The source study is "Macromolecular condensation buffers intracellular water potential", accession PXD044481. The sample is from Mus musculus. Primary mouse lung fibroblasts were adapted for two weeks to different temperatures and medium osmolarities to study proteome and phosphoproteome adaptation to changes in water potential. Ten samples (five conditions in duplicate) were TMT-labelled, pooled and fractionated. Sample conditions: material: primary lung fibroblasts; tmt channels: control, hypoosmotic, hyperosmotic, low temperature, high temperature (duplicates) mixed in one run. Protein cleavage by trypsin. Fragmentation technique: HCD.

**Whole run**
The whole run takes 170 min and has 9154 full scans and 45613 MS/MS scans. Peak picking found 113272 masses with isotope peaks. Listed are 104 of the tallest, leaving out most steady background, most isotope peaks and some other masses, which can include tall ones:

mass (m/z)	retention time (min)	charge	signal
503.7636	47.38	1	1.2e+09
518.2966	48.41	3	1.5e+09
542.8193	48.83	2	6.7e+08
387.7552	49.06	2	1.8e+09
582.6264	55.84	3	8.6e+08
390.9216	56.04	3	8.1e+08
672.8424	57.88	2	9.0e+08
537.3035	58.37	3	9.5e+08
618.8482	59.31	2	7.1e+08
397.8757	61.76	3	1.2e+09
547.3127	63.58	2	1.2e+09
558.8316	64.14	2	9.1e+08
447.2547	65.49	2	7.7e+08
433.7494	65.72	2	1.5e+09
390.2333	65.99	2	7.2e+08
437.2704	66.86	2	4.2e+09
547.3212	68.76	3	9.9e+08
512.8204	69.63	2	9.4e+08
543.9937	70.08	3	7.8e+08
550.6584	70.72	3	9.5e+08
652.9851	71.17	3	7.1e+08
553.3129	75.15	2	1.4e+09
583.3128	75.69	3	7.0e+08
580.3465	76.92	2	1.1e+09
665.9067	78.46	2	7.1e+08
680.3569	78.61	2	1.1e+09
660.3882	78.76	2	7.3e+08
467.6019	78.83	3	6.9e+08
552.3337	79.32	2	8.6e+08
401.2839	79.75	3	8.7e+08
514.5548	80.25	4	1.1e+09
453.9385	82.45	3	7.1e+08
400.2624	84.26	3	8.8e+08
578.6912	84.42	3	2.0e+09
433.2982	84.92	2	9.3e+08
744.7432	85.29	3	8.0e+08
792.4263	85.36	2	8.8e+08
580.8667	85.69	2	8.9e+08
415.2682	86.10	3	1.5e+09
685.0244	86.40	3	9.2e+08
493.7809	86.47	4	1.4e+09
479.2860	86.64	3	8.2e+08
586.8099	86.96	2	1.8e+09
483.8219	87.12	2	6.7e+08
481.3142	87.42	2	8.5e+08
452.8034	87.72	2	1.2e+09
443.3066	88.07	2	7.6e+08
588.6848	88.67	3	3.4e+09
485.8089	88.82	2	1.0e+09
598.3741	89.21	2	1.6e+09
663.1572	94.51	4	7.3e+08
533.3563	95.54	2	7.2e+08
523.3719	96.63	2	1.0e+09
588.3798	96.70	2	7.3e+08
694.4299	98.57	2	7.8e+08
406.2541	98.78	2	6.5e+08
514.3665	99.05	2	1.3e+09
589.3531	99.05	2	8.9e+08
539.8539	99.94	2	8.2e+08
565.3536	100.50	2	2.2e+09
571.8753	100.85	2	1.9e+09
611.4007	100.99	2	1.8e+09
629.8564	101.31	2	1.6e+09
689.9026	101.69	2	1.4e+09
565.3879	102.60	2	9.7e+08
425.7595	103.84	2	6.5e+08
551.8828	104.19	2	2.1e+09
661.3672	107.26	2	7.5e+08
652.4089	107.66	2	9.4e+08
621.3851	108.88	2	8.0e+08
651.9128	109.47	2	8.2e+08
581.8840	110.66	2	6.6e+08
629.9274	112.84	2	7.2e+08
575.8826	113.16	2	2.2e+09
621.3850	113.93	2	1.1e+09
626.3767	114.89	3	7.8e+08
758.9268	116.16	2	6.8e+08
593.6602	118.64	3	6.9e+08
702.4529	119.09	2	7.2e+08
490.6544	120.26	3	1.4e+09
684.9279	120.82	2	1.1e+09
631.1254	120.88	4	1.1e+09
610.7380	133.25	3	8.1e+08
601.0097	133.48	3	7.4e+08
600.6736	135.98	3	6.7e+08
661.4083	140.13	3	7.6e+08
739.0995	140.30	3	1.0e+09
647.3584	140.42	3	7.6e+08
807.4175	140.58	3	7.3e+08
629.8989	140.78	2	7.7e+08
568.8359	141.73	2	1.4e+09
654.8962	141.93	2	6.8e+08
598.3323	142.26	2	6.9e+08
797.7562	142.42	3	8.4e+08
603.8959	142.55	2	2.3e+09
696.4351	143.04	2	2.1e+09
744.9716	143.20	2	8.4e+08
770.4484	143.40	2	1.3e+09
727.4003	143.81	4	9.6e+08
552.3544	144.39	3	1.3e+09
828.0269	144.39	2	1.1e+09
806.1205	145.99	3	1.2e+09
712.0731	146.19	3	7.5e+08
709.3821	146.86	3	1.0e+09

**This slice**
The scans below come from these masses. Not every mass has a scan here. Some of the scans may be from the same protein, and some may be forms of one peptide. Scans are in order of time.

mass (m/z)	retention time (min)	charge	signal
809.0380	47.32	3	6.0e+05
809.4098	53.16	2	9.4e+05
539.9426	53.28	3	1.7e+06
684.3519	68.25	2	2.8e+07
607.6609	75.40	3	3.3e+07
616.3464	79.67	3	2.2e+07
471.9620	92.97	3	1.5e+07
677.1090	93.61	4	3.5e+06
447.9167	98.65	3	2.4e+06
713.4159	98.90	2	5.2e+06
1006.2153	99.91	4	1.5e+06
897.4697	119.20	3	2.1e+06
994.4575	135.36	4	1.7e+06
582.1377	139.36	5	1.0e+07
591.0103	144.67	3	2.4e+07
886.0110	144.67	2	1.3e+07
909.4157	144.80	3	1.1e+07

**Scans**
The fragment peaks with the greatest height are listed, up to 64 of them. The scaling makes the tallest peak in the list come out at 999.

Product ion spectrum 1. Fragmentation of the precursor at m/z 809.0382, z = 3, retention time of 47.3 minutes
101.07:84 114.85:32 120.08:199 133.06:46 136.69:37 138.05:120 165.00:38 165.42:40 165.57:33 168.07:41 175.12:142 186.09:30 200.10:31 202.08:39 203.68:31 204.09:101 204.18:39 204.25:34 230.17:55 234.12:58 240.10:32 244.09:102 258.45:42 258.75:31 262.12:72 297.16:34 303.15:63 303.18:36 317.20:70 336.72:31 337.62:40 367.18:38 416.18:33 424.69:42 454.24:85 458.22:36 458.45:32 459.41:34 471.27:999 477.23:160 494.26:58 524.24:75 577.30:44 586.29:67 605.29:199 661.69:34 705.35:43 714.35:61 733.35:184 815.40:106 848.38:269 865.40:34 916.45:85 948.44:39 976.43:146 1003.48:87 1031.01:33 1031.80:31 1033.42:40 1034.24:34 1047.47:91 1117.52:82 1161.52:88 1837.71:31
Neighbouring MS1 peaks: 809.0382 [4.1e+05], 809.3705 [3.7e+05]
Explained peaks:
mz,ion
175.12,y1
303.18,y2
471.27,y4
586.29,y5
714.35,y6
815.40,y7
916.45,y8
1003.48,y9
1117.52,y10
317.20,b1
477.23,b2
605.29,b3
733.35,b4
848.38,b5
976.43,b6
1047.47,b7
1161.52,b8
454.24,y4-NH3
577.30,a3
705.35,a4
948.44,a6
186.09,int. AN
200.10,int. QA
202.08,int. NS
234.12,int. NF-CO
244.09,int. QD
262.12,int. NF
297.16,int. PAQ
101.07,Q immonium
120.08,F immonium
230.17,cleaved tag
Best match: [TMT6plex]-SC[Carbamidomethyl]QQDQANFNSTTQDPAQR
Match probability: 99%
From: Fas-activated serine/threonine kinase (Fastk, Q9JIX9)

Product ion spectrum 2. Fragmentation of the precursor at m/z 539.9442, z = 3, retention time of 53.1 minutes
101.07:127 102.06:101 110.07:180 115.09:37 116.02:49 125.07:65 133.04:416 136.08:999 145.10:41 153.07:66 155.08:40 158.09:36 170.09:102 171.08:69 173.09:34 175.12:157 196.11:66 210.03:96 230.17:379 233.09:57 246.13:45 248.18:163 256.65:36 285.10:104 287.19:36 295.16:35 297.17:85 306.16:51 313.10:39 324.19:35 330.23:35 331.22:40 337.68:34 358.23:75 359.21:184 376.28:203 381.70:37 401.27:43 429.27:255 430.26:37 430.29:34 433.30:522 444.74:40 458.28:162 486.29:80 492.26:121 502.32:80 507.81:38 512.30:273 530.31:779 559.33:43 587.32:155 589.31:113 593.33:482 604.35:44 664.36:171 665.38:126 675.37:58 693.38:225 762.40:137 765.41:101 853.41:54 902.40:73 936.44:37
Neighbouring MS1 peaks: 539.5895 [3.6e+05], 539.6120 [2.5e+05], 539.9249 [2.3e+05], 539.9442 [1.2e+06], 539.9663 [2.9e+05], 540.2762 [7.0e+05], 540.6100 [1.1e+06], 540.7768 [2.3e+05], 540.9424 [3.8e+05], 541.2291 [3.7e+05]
Explained peaks:
mz,ion
376.28,y1
433.30,y2
593.33,y3
297.17,y3++
664.36,y4
765.41,y5
287.19,b1
358.23,b2
429.27,b3
530.31,b4
693.38,b5
853.41,b6
512.30,b4-H2O
675.37,b5-H2O
936.44,b7-H2O
330.23,a2
401.27,a3
502.32,a4
665.38,a5
145.10,int. AT-CO
155.08,int. AT-H2O
173.09,int. AT
133.04,C(cam) immonium
136.08,Y immonium
230.17,cleaved tag
Best match: [TMT6plex]-GAATYC[Carbamidomethyl]TAC[Carbamidomethyl]GK[TMT6plex]
Match probability: 99%
From: Cytoplasmic 60S subunit biogenesis factor ZNF622 (Znf622, Q91VY9)

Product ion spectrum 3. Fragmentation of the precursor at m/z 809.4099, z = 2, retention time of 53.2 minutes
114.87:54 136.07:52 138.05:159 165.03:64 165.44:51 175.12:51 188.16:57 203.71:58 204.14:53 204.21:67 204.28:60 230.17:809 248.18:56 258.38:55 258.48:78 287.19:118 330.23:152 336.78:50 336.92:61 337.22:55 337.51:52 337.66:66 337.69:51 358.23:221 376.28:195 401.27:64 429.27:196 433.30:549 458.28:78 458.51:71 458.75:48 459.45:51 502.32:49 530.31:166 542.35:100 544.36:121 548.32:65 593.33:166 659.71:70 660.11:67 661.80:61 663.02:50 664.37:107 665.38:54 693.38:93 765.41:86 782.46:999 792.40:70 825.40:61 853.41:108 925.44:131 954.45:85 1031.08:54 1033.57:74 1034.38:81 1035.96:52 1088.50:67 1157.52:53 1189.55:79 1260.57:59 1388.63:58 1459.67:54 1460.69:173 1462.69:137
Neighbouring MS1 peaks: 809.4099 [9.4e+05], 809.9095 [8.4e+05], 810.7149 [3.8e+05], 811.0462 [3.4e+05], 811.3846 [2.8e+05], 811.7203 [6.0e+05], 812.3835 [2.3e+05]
Same neutral mass as scan 2, at another charge and at about the same time. The peaks in common include scan 2's b4, b5, b6, y1, y2, y3, y4 and y5.
Explained peaks:
mz,ion
376.28,y1
433.30,y2
593.33,y3
664.37,y4
765.41,y5
925.44,y6
1088.50,y7
1189.55,y8
287.19,b1
358.23,b2
429.27,b3
530.31,b4
693.38,b5
853.41,b6
954.45,b7
330.23,a2
401.27,a3
502.32,a4
665.38,a5
136.07,Y immonium
230.17,cleaved tag
Best match: [TMT6plex]-GAATYC[Carbamidomethyl]TAC[Carbamidomethyl]GK[TMT6plex]
Match probability: 99%
From: Cytoplasmic 60S subunit biogenesis factor ZNF622 (Znf622, Q91VY9)

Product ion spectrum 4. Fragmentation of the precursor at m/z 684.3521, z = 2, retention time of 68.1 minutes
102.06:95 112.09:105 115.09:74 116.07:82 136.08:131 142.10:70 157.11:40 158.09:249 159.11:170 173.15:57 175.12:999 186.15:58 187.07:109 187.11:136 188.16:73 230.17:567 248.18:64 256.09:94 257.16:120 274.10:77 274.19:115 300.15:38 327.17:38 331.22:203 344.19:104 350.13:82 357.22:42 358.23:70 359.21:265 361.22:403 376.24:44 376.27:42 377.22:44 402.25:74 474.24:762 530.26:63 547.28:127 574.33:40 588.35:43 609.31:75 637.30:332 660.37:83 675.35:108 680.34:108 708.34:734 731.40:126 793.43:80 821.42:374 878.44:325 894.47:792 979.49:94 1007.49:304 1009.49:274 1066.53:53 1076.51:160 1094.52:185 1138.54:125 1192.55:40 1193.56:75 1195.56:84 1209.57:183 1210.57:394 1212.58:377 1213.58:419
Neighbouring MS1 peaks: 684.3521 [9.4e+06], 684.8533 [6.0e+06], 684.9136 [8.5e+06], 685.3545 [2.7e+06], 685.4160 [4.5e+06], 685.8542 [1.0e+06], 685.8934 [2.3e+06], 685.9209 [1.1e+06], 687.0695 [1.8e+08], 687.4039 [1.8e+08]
Explained peaks:
mz,ion
175.12,y1
274.19,y2
361.22,y3
547.28,y5
660.37,y6
731.40,y7
894.47,y8
1009.49,y9
359.21,b1
474.24,b2
637.30,b3
708.34,b4
821.42,b5
878.44,b6
1007.49,b7
1094.52,b8
157.11,y1-H2O
158.09,y1-NH3
257.16,y2-NH3
344.19,y3-NH3
530.26,y5-NH3
1076.51,b8-H2O
331.22,a1
609.31,a3
680.34,a4
793.43,a5
979.49,a7
1066.53,a8
675.35,parent-H2O++
159.11,int. SV-CO
187.07,int. GE
187.11,int. SV
256.09,int. GES-H2O
274.10,int. GES
300.15,int. LGE
350.13,int. DYA
102.06,E immonium
112.09,R-NH3 immonium
136.08,Y immonium
230.17,cleaved tag
Best match: [TMT6plex]-EDYALGESVR
Match probability: 99%
From: E3 ubiquitin-protein ligase RNF126 (Rnf126, Q91YL2)

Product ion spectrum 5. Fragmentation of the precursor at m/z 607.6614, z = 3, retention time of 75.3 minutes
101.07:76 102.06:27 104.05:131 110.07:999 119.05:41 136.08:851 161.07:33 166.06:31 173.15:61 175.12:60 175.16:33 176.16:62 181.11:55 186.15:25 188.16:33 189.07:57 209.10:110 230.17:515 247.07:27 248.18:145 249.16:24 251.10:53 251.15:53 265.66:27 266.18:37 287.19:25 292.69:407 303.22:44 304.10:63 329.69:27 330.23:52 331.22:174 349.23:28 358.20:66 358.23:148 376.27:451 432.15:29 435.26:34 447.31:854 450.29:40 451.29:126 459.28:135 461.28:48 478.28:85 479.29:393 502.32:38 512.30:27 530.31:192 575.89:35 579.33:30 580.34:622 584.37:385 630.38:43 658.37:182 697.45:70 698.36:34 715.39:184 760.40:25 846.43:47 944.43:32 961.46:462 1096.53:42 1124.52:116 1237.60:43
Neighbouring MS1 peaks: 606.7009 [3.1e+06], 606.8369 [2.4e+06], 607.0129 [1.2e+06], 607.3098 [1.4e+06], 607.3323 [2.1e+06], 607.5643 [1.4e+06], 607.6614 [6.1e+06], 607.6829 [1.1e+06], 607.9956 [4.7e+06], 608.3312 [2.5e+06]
Explained peaks:
mz,ion
376.27,y1
447.31,y2
584.37,y3
292.69,y3++
697.45,y4
349.23,y4++
358.23,b1
459.28,b2
530.31,b3
658.37,b4
715.39,b5
846.43,b6
961.46,b7
1124.52,b8
1237.60,b9
512.30,b3-H2O
698.36,b5-NH3
944.43,b7-NH3
330.23,a1
502.32,a3
630.38,a4
1096.53,a8
161.07,int. GM-CO
181.11,int. HA-CO
189.07,int. GM
209.10,int. HA
247.07,int. MD
251.15,int. LH
304.10,int. GMD
432.15,int. QGMD
101.07,Q immonium
104.05,M immonium
110.07,H immonium
136.08,Y immonium
230.17,cleaved tag
Best match: [TMT6plex]-QTAQGMDYLHAK[TMT6plex]
Match probability: 99%
From: Serine/threonine-protein kinase A-Raf (Araf, P04627) (or a close relative)

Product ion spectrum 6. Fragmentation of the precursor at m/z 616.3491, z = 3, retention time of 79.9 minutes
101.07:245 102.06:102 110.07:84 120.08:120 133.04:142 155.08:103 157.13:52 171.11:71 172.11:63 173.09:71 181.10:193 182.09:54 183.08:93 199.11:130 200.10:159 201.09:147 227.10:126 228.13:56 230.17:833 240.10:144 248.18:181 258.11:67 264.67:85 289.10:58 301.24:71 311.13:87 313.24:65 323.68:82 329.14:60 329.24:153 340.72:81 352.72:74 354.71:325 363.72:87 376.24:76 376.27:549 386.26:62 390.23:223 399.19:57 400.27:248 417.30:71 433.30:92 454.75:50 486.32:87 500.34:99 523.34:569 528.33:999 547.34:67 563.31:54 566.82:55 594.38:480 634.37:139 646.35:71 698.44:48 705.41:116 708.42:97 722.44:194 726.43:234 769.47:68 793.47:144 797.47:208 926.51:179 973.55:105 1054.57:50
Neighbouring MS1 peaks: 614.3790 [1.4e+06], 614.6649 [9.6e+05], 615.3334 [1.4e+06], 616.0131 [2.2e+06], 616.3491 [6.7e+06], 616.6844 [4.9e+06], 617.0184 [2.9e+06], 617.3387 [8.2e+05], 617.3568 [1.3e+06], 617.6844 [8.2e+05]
Explained peaks:
mz,ion
376.27,y1
523.34,y2
594.38,y3
722.44,y4
793.47,y5
329.24,b1
400.27,b2
528.33,b3
726.43,b5
797.47,b6
926.51,b7
1054.57,b8
705.41,y4-NH3
708.42,b5-H2O
301.24,a1
500.34,a3
698.44,a5
769.47,a6
155.08,int. TA-H2O
171.11,int. PT-CO
172.11,int. AQ-CO
173.09,int. TA
181.10,int. PT-H2O
183.08,int. AE-H2O
199.11,int. PT
200.10,int. AQ
201.09,int. AE
240.10,int. EQ-H2O
258.11,int. EQ
311.13,int. AEQ-H2O
329.14,int. AEQ
399.19,int. PTAE
101.07,Q immonium
102.06,E immonium
120.08,F immonium
230.17,cleaved tag
Best match: [TMT6plex]-VAQPTAEQAQAFK[TMT6plex]
Match probability: 99%
From: Serine/threonine-protein kinase A-Raf (Araf, P04627)

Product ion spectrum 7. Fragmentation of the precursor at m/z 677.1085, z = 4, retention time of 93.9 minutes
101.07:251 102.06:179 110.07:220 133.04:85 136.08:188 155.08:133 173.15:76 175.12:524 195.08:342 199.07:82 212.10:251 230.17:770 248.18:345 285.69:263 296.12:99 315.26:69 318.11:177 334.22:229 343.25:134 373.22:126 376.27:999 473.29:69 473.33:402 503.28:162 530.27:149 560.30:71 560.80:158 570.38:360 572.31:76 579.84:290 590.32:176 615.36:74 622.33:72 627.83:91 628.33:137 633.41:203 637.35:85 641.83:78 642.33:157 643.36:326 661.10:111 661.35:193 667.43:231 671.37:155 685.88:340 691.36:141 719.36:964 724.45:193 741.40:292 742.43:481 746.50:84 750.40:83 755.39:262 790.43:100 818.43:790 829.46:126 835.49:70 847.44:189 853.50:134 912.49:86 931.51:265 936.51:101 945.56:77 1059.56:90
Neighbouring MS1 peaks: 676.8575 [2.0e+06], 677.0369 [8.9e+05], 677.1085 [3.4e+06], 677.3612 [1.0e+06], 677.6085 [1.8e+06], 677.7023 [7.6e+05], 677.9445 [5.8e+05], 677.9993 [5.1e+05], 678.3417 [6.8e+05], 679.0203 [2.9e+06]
Explained peaks:
mz,ion
175.12,y1
945.56,y6
473.29,y6++
579.84,y8++
637.35,y9++
685.88,y10++
750.40,y11++
343.25,b1
503.28,b2
590.32,b3
719.36,b4
818.43,b5
931.51,b6
741.40,y11-H2O++
572.31,b3-H2O
315.26,a1
691.36,a4
790.43,a5
661.10,parent-CH4SO++++
101.07,Q immonium
102.06,E immonium
133.04,C(cam) immonium
230.17,cleaved tag
661.35,parent-CH4SO++++ isotope
Best match: [TMT6plex]-IC[Carbamidomethyl]SEVLQM[Oxidation]EPDNVNALK[TMT6plex]DR
Match probability: 90%
From: DnaJ homolog subfamily C member 3 (Dnajc3, Q91YW3)

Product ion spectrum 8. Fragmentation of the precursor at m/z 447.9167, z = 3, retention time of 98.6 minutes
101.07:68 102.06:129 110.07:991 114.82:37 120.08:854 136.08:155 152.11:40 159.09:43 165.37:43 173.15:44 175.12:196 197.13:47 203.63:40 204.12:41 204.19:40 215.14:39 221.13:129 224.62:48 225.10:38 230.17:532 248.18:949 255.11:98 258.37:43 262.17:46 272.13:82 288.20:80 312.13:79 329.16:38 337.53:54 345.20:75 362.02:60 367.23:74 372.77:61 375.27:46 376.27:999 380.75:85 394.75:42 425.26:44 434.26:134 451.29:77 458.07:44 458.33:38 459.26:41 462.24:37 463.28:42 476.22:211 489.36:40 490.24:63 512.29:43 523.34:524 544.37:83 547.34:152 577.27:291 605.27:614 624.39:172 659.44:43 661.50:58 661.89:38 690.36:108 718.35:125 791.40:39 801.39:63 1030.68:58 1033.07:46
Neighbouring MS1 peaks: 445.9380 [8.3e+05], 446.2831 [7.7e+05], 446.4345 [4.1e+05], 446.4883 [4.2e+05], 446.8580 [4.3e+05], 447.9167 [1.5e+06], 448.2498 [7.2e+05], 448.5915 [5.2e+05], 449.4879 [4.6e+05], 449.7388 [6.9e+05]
Explained peaks:
mz,ion
376.27,y1
523.34,y2
262.17,y2++
624.39,y3
272.13,b2
329.16,b3
476.22,b4
605.27,b5
718.35,b6
255.11,b2-NH3
312.13,b3-NH3
801.39,b7-H2O
577.27,a5
690.36,a6
197.13,int. LT-H2O
215.14,int. LT
490.24,int. RGFE
102.06,E immonium
120.08,F immonium
230.17,cleaved tag
Best match: DRGFELTFK[TMT6plex]
Match probability: 99%
From: Dolichyl-diphosphooligosaccharide--protein glycosyltransferase 48 kDa subunit (Ddost, O54734)

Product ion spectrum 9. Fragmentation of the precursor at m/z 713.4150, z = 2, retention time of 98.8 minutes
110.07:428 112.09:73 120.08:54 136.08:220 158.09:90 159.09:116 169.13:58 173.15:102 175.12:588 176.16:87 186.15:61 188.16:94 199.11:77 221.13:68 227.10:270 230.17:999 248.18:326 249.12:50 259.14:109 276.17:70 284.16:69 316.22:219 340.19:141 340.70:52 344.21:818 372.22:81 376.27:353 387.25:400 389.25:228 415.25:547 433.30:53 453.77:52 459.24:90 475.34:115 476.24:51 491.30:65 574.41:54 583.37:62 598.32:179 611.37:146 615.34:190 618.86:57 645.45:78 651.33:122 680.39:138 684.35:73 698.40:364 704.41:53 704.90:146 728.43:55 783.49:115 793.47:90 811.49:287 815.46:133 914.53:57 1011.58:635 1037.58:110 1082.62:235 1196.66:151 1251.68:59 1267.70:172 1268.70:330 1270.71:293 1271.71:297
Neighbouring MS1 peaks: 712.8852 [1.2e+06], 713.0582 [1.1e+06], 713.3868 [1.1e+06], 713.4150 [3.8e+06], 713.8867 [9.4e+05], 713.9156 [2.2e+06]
Explained peaks:
mz,ion
175.12,y1
276.17,y2
389.25,y3
615.34,y5
728.43,y6
815.46,y7
914.53,y8
1011.58,y9
1082.62,y10
344.21,b1
415.25,b2
611.37,b4
698.40,b5
811.49,b6
1037.58,b8
158.09,y1-NH3
259.14,y2-NH3
372.22,y3-NH3
598.32,y5-NH3
680.39,b5-H2O
793.47,b6-H2O
316.22,a1
387.25,a2
583.37,a4
783.49,a6
704.41,parent-H2O++
704.90,parent-NH3++
199.11,int. PE-CO
227.10,int. PE
284.16,int. PVS
340.19,int. LPE
112.09,R-NH3 immonium
230.17,cleaved tag
Best match: [TMT6plex]-NAPVSLPELTR
Match probability: 99%
From: Gem-associated protein 5 (Gemin5, Q8BX17)

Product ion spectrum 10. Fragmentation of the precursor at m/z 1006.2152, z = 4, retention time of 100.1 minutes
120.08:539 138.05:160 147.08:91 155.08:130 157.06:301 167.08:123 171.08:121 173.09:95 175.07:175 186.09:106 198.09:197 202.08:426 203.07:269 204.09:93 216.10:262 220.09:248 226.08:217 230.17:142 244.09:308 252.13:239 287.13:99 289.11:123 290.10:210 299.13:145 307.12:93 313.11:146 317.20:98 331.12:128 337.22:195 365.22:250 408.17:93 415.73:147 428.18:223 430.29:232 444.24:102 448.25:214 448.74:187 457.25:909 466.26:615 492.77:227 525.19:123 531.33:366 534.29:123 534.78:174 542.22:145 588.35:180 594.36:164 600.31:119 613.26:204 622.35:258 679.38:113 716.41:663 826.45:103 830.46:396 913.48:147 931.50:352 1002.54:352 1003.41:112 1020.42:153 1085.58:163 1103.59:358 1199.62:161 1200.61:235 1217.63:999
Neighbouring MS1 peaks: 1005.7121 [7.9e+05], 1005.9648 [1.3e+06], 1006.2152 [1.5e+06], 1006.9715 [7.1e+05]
Explained peaks:
mz,ion
220.09,y2
307.12,y3
408.17,y4
1020.42,y10
317.20,b1
430.29,b2
531.33,b3
588.35,b4
716.41,b5
830.46,b6
931.50,b7
1002.54,b8
1103.59,b9
1217.63,b10
202.08,y2-H2O
203.07,y2-NH3
289.11,y3-H2O
290.10,y3-NH3
913.48,b7-H2O
1085.58,b9-H2O
1199.62,b10-H2O
1200.61,b10-NH3
147.08,int. SS-CO
155.08,int. PG
157.06,int. SS-H2O
173.09,int. TA
175.07,int. SS
186.09,int. GQ
198.09,int. NT-H2O
216.10,int. NT
226.08,int. NE-H2O
244.09,int. NE
252.13,int. PPG
287.13,int. TGQ
299.13,int. PSN
313.11,int. SNE-H2O
331.12,int. SNE
365.22,int. PPGL
428.18,int. PSNE
542.22,int. PSNEN
613.26,int. PSNENA
120.08,F immonium
230.17,cleaved tag
Best match: [TMT6plex]-SLTGQNTATNPPGLTGVGFSSSSSSSSSSSPSNENATSNS selected as M+2
Match probability: 90%
From: E3 ubiquitin-protein ligase RNF126 (Rnf126, Q91YL2)

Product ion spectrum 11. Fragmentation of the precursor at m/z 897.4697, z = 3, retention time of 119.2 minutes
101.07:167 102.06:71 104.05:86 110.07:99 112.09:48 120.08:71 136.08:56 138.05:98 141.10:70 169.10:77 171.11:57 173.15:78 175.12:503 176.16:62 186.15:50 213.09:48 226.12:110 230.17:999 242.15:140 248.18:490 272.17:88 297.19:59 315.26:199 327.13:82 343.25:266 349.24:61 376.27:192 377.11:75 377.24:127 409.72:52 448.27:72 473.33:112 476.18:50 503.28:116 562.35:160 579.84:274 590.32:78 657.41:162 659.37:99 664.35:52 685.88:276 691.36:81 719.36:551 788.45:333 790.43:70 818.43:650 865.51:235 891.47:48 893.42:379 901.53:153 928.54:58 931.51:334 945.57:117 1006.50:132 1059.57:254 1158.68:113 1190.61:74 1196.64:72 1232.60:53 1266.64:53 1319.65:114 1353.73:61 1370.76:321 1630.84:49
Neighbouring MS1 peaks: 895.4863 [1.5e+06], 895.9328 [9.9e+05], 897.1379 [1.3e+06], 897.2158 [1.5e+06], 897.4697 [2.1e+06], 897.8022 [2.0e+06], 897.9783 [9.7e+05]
Explained peaks:
mz,ion
175.12,y1
945.57,y6
1158.68,y8
579.84,y8++
1370.76,y10
685.88,y10++
1630.84,y12
343.25,b1
503.28,b2
590.32,b3
719.36,b4
818.43,b5
931.51,b6
1059.57,b7
1190.61,b8
1319.65,b9
928.54,y6-NH3
1353.73,y10-NH3
315.26,a1
691.36,a4
790.43,a5
891.47,parent-NH3+++
213.09,int. PD
242.15,int. LQ
327.13,int. PDN
377.11,int. C[Carbamidomethyl]SE
476.18,int. C[Carbamidomethyl]SEV
657.41,int. ALK[TMT6plex]D
101.07,Q immonium
102.06,E immonium
104.05,M immonium
112.09,R-NH3 immonium
230.17,cleaved tag
Best match: [TMT6plex]-IC[Carbamidomethyl]SEVLQMEPDNVNALK[TMT6plex]DR selected as M+1
Match probability: 99%
From: DnaJ homolog subfamily C member 3 (Dnajc3, Q91YW3)

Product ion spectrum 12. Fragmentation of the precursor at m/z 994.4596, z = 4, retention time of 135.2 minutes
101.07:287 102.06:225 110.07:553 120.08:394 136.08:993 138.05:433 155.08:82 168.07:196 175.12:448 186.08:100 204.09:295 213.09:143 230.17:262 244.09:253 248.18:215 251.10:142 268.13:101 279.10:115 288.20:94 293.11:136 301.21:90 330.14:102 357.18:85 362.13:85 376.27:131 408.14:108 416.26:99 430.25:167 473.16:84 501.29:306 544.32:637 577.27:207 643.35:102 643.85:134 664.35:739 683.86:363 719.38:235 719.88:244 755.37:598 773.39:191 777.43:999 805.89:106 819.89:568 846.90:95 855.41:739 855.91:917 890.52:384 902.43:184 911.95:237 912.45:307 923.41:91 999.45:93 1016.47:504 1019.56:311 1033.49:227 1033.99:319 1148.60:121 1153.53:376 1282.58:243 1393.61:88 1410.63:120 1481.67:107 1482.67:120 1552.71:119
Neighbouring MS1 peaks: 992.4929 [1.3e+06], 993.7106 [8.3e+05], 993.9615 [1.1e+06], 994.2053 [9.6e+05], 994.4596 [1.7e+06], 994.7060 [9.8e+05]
Explained peaks:
mz,ion
175.12,y1
288.20,y2
416.26,y3
544.32,y4
773.39,y6
902.43,y7
1016.47,y8
1153.53,y9
577.27,y9++
1282.58,y10
1410.63,y11
1481.67,y12
1552.71,y13
301.21,b1
430.25,b2
501.29,b3
664.35,b4
777.43,b5
890.52,b6
1019.56,b7
1148.60,b8
999.45,y8-NH3
1393.61,y11-NH3
244.09,int. QD
251.10,int. YD-CO
279.10,int. YD
293.11,int. YE
357.18,int. IQD
408.14,int. YDE
473.16,int. NEND
101.07,Q immonium
102.06,E immonium
110.07,H immonium
136.08,Y immonium
230.17,cleaved tag
1482.67,y12 isotope
Best match: [TMT6plex]-AEAYLIEEM[Oxidation]YDEAIQDYEAAQEHNENDQQIR selected as M+1
Match probability: 90%
From: DnaJ homolog subfamily C member 3 (Dnajc3, Q91YW3)

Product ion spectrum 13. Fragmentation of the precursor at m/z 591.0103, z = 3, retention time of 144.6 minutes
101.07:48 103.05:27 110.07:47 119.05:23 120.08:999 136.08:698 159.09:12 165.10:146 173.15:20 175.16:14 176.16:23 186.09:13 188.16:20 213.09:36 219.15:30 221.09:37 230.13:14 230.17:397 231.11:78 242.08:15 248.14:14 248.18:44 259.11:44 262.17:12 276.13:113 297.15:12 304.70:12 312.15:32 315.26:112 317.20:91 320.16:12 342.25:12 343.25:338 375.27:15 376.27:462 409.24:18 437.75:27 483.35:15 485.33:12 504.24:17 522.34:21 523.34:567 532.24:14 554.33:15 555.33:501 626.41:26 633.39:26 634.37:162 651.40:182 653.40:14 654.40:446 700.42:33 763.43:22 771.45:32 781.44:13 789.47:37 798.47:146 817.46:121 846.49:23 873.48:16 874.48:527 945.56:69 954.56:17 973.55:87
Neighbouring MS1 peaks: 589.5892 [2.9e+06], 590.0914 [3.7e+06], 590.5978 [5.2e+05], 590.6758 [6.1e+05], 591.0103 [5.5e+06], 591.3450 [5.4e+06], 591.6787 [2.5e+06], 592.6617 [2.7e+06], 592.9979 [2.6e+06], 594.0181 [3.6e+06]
Explained peaks:
mz,ion
376.27,y1
523.34,y2
262.17,y2++
651.40,y3
798.47,y4
954.56,y6
343.25,b1
555.33,b3
654.40,b4
817.46,b5
874.48,b6
973.55,b7
633.39,y3-H2O
634.37,y3-NH3
781.44,y4-NH3
315.26,a1
626.41,a4
789.47,a5
846.49,a6
945.56,a7
213.09,int. PD
221.09,int. YG
248.14,int. FQ-CO
276.13,int. FQ
312.15,int. PDV
320.16,int. VYG
532.24,int. PDVYG
101.07,Q immonium
120.08,F immonium
136.08,Y immonium
230.17,cleaved tag
Best match: [TMT6plex]-LPDVYGVFQFK[TMT6plex]
Match probability: 99%
From: Dolichyl-diphosphooligosaccharide--protein glycosyltransferase 48 kDa subunit (Ddost, O54734)

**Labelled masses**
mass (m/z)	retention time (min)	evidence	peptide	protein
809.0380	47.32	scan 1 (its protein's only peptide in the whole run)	[TMT6plex]-SC[Carbamidomethyl]QQDQANFNSTTQDPAQR	Fastk (rests on one peptide)
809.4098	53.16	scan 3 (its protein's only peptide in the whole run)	[TMT6plex]-GAATYC[Carbamidomethyl]TAC[Carbamidomethyl]GK[TMT6plex]	Znf622 (rests on one peptide)
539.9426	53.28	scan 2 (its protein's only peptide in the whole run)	[TMT6plex]-GAATYC[Carbamidomethyl]TAC[Carbamidomethyl]GK[TMT6plex]	Znf622 (rests on one peptide)
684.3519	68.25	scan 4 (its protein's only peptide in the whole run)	[TMT6plex]-EDYALGESVR	Rnf126 (rests on one peptide)
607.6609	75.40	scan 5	[TMT6plex]-QTAQGMDYLHAK[TMT6plex]	Araf (or a close relative)
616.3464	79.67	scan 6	[TMT6plex]-VAQPTAEQAQAFK[TMT6plex]	Araf
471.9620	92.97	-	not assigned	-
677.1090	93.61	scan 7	[TMT6plex]-IC[Carbamidomethyl]SEVLQM[Oxidation]EPDNVNALK[TMT6plex]DR	Dnajc3
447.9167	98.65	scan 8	DRGFELTFK[TMT6plex]	Ddost
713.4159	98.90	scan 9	[TMT6plex]-NAPVSLPELTR	Gemin5
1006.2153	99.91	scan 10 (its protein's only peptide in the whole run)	[TMT6plex]-SLTGQNTATNPPGLTGVGFSSSSSSSSSSSPSNENATSNS selected as M+2	Rnf126 (rests on one peptide)
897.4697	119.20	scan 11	[TMT6plex]-IC[Carbamidomethyl]SEVLQMEPDNVNALK[TMT6plex]DR selected as M+1	Dnajc3
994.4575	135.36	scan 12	[TMT6plex]-AEAYLIEEM[Oxidation]YDEAIQDYEAAQEHNENDQQIR selected as M+1	Dnajc3
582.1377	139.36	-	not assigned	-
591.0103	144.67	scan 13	[TMT6plex]-LPDVYGVFQFK[TMT6plex]	Ddost
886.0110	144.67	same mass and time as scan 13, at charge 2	[TMT6plex]-LPDVYGVFQFK[TMT6plex]	Ddost
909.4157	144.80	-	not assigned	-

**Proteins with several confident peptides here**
- Scans 4 and 10: 2 peptides of E3 ubiquitin-protein ligase RNF126 (Rnf126, Q91YL2). These scans cover residues 236-245 and 274-313 of its 313 residues.
- Scans 5 and 6: 2 peptides of Serine/threonine-protein kinase A-Raf (Araf, P04627). These scans cover residues 338-350 and 410-421 of its 604 residues. 1 of the peptides could also come from a close relative.
- Scans 7, 11 and 12: 2 peptides of DnaJ homolog subfamily C member 3 (Dnajc3, Q91YW3). These scans cover residues 328-377 of its 504 residues.
- Scans 8 and 13: 2 peptides of Dolichyl-diphosphooligosaccharide--protein glycosyltransferase 48 kDa subunit (Ddost, O54734). These scans cover residues 54-62 and 366-376 of its 441 residues.